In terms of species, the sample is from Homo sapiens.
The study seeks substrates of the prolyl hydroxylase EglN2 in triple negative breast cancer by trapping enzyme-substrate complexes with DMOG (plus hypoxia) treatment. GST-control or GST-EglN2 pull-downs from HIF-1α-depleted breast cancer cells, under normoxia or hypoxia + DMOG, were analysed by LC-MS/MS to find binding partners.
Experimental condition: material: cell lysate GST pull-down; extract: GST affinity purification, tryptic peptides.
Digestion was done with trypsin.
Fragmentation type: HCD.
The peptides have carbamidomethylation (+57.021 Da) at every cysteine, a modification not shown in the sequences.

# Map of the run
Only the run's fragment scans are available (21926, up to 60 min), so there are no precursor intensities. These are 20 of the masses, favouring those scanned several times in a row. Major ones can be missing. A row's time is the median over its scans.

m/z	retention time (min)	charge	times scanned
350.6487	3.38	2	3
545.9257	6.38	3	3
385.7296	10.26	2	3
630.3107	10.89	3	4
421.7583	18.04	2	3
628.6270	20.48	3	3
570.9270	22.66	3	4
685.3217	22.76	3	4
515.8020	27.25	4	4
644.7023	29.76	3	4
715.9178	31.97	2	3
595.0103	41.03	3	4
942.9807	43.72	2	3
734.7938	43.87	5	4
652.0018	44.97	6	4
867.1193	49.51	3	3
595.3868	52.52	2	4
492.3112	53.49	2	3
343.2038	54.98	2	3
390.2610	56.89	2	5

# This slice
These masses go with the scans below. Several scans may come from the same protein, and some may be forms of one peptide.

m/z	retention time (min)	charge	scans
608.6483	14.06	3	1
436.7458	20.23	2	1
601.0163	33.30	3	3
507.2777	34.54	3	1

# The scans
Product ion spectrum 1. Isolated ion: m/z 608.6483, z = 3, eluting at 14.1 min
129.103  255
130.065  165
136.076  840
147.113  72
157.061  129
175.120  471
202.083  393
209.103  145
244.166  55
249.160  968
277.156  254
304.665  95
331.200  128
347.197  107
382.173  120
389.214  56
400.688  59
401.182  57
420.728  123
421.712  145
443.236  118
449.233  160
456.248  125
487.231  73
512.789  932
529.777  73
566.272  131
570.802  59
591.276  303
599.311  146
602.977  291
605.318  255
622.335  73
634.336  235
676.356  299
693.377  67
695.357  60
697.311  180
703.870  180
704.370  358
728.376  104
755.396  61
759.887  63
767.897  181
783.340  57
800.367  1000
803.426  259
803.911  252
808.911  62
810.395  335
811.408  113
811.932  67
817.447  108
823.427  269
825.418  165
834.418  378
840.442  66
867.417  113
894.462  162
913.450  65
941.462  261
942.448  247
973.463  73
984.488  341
Peak identities: 175.120 (y1 +R), 622.335 (y4 +YQR), 693.377 (y5 +A), 347.197 (y5^2), 840.442 (y6 +F), 420.728 (y6^2), 456.248 (y7^2 +A), 512.789 (y8^2 +I), 634.336 (y10^2 +QD), 811.932 (y13^2 +AQR), 202.083 (b2 +SN), 401.182 (b4 +AQ), 800.367 (b7 +RQD), 400.688 (b7^2), 913.450 (b8 +I), 984.488 (b9 +A), 825.418 (b14^2), 605.318 (y4-NH3), 676.356 (y5-NH3), 823.427 (y6-NH3), 894.462 (y7-NH3), 703.870 (y11-NH3^2), 767.897 (y12-NH3^2), 803.426 (y13-NH3^2), 783.340 (b7-NH3), 602.977 (prec-NH3^3), 136.076 (Imm-Y)
Proposed sequence: SNAQRQDIAFAYQRR
Conf.: 99%
Lower-ranked matches: n/a
Protein: Annexin A2 (ANXA2, P07355)

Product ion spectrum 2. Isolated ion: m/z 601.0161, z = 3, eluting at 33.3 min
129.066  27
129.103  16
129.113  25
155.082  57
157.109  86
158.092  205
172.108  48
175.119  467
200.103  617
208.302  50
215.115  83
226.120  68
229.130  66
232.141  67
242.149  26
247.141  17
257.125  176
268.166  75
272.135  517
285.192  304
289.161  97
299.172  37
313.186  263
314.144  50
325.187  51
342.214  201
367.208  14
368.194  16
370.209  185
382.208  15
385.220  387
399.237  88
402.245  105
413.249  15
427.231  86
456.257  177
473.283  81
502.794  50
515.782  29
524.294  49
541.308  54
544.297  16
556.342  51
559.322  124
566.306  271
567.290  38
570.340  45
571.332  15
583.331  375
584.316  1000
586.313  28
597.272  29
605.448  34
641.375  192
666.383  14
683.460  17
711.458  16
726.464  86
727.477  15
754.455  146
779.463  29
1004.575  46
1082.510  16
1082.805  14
Peak identities: nothing assigned
Proposed sequence: no peptide assigned

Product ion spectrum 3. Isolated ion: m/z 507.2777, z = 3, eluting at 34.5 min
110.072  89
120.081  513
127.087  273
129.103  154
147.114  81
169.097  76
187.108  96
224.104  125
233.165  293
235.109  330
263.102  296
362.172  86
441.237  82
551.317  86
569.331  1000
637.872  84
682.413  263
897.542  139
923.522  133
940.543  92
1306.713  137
Peak identities: nothing assigned
Proposed sequence: unidentified

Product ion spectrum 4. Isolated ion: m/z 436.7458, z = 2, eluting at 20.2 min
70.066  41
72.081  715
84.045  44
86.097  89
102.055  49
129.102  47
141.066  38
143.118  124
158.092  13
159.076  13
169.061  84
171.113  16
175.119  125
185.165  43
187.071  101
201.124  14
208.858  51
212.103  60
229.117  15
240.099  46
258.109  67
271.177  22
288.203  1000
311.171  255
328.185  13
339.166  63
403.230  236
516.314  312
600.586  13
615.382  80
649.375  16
Peak identities: 175.119 (y1 +R), 288.203 (y2 +L), 516.314 (y4 +EV), 615.382 (y5 +V), 258.109 (b3 +[Acetyl]-ASG), 158.092 (y1-NH3), 271.177 (y2-NH3), 240.099 (b3-H2O), 339.166 (b4-H2O), 201.124 (VE-CO internal), 229.117 (VE internal), 328.185 (VEV internal), 72.081 (Imm-V), 84.045 (Imm-E-H2O), 86.097 (Imm-L/I), 102.055 (Imm-E)
Proposed sequence: [Acetyl]-ASGVEVLR
Conf.: 65%
Lower-ranked matches: another sequence or form, probability 35%
Protein: Zinc finger and BTB domain-containing protein 12 (ZBTB12, Q9Y330), if the peptide is right

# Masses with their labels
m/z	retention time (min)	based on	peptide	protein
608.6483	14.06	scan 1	SNAQRQDIAFAYQRR	ANXA2
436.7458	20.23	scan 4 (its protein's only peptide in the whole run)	[Acetyl]-ASGVEVLR (uncertain)	ZBTB12, if the peptide is right (rests on one peptide)
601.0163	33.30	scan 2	unknown	-
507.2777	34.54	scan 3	unknown	-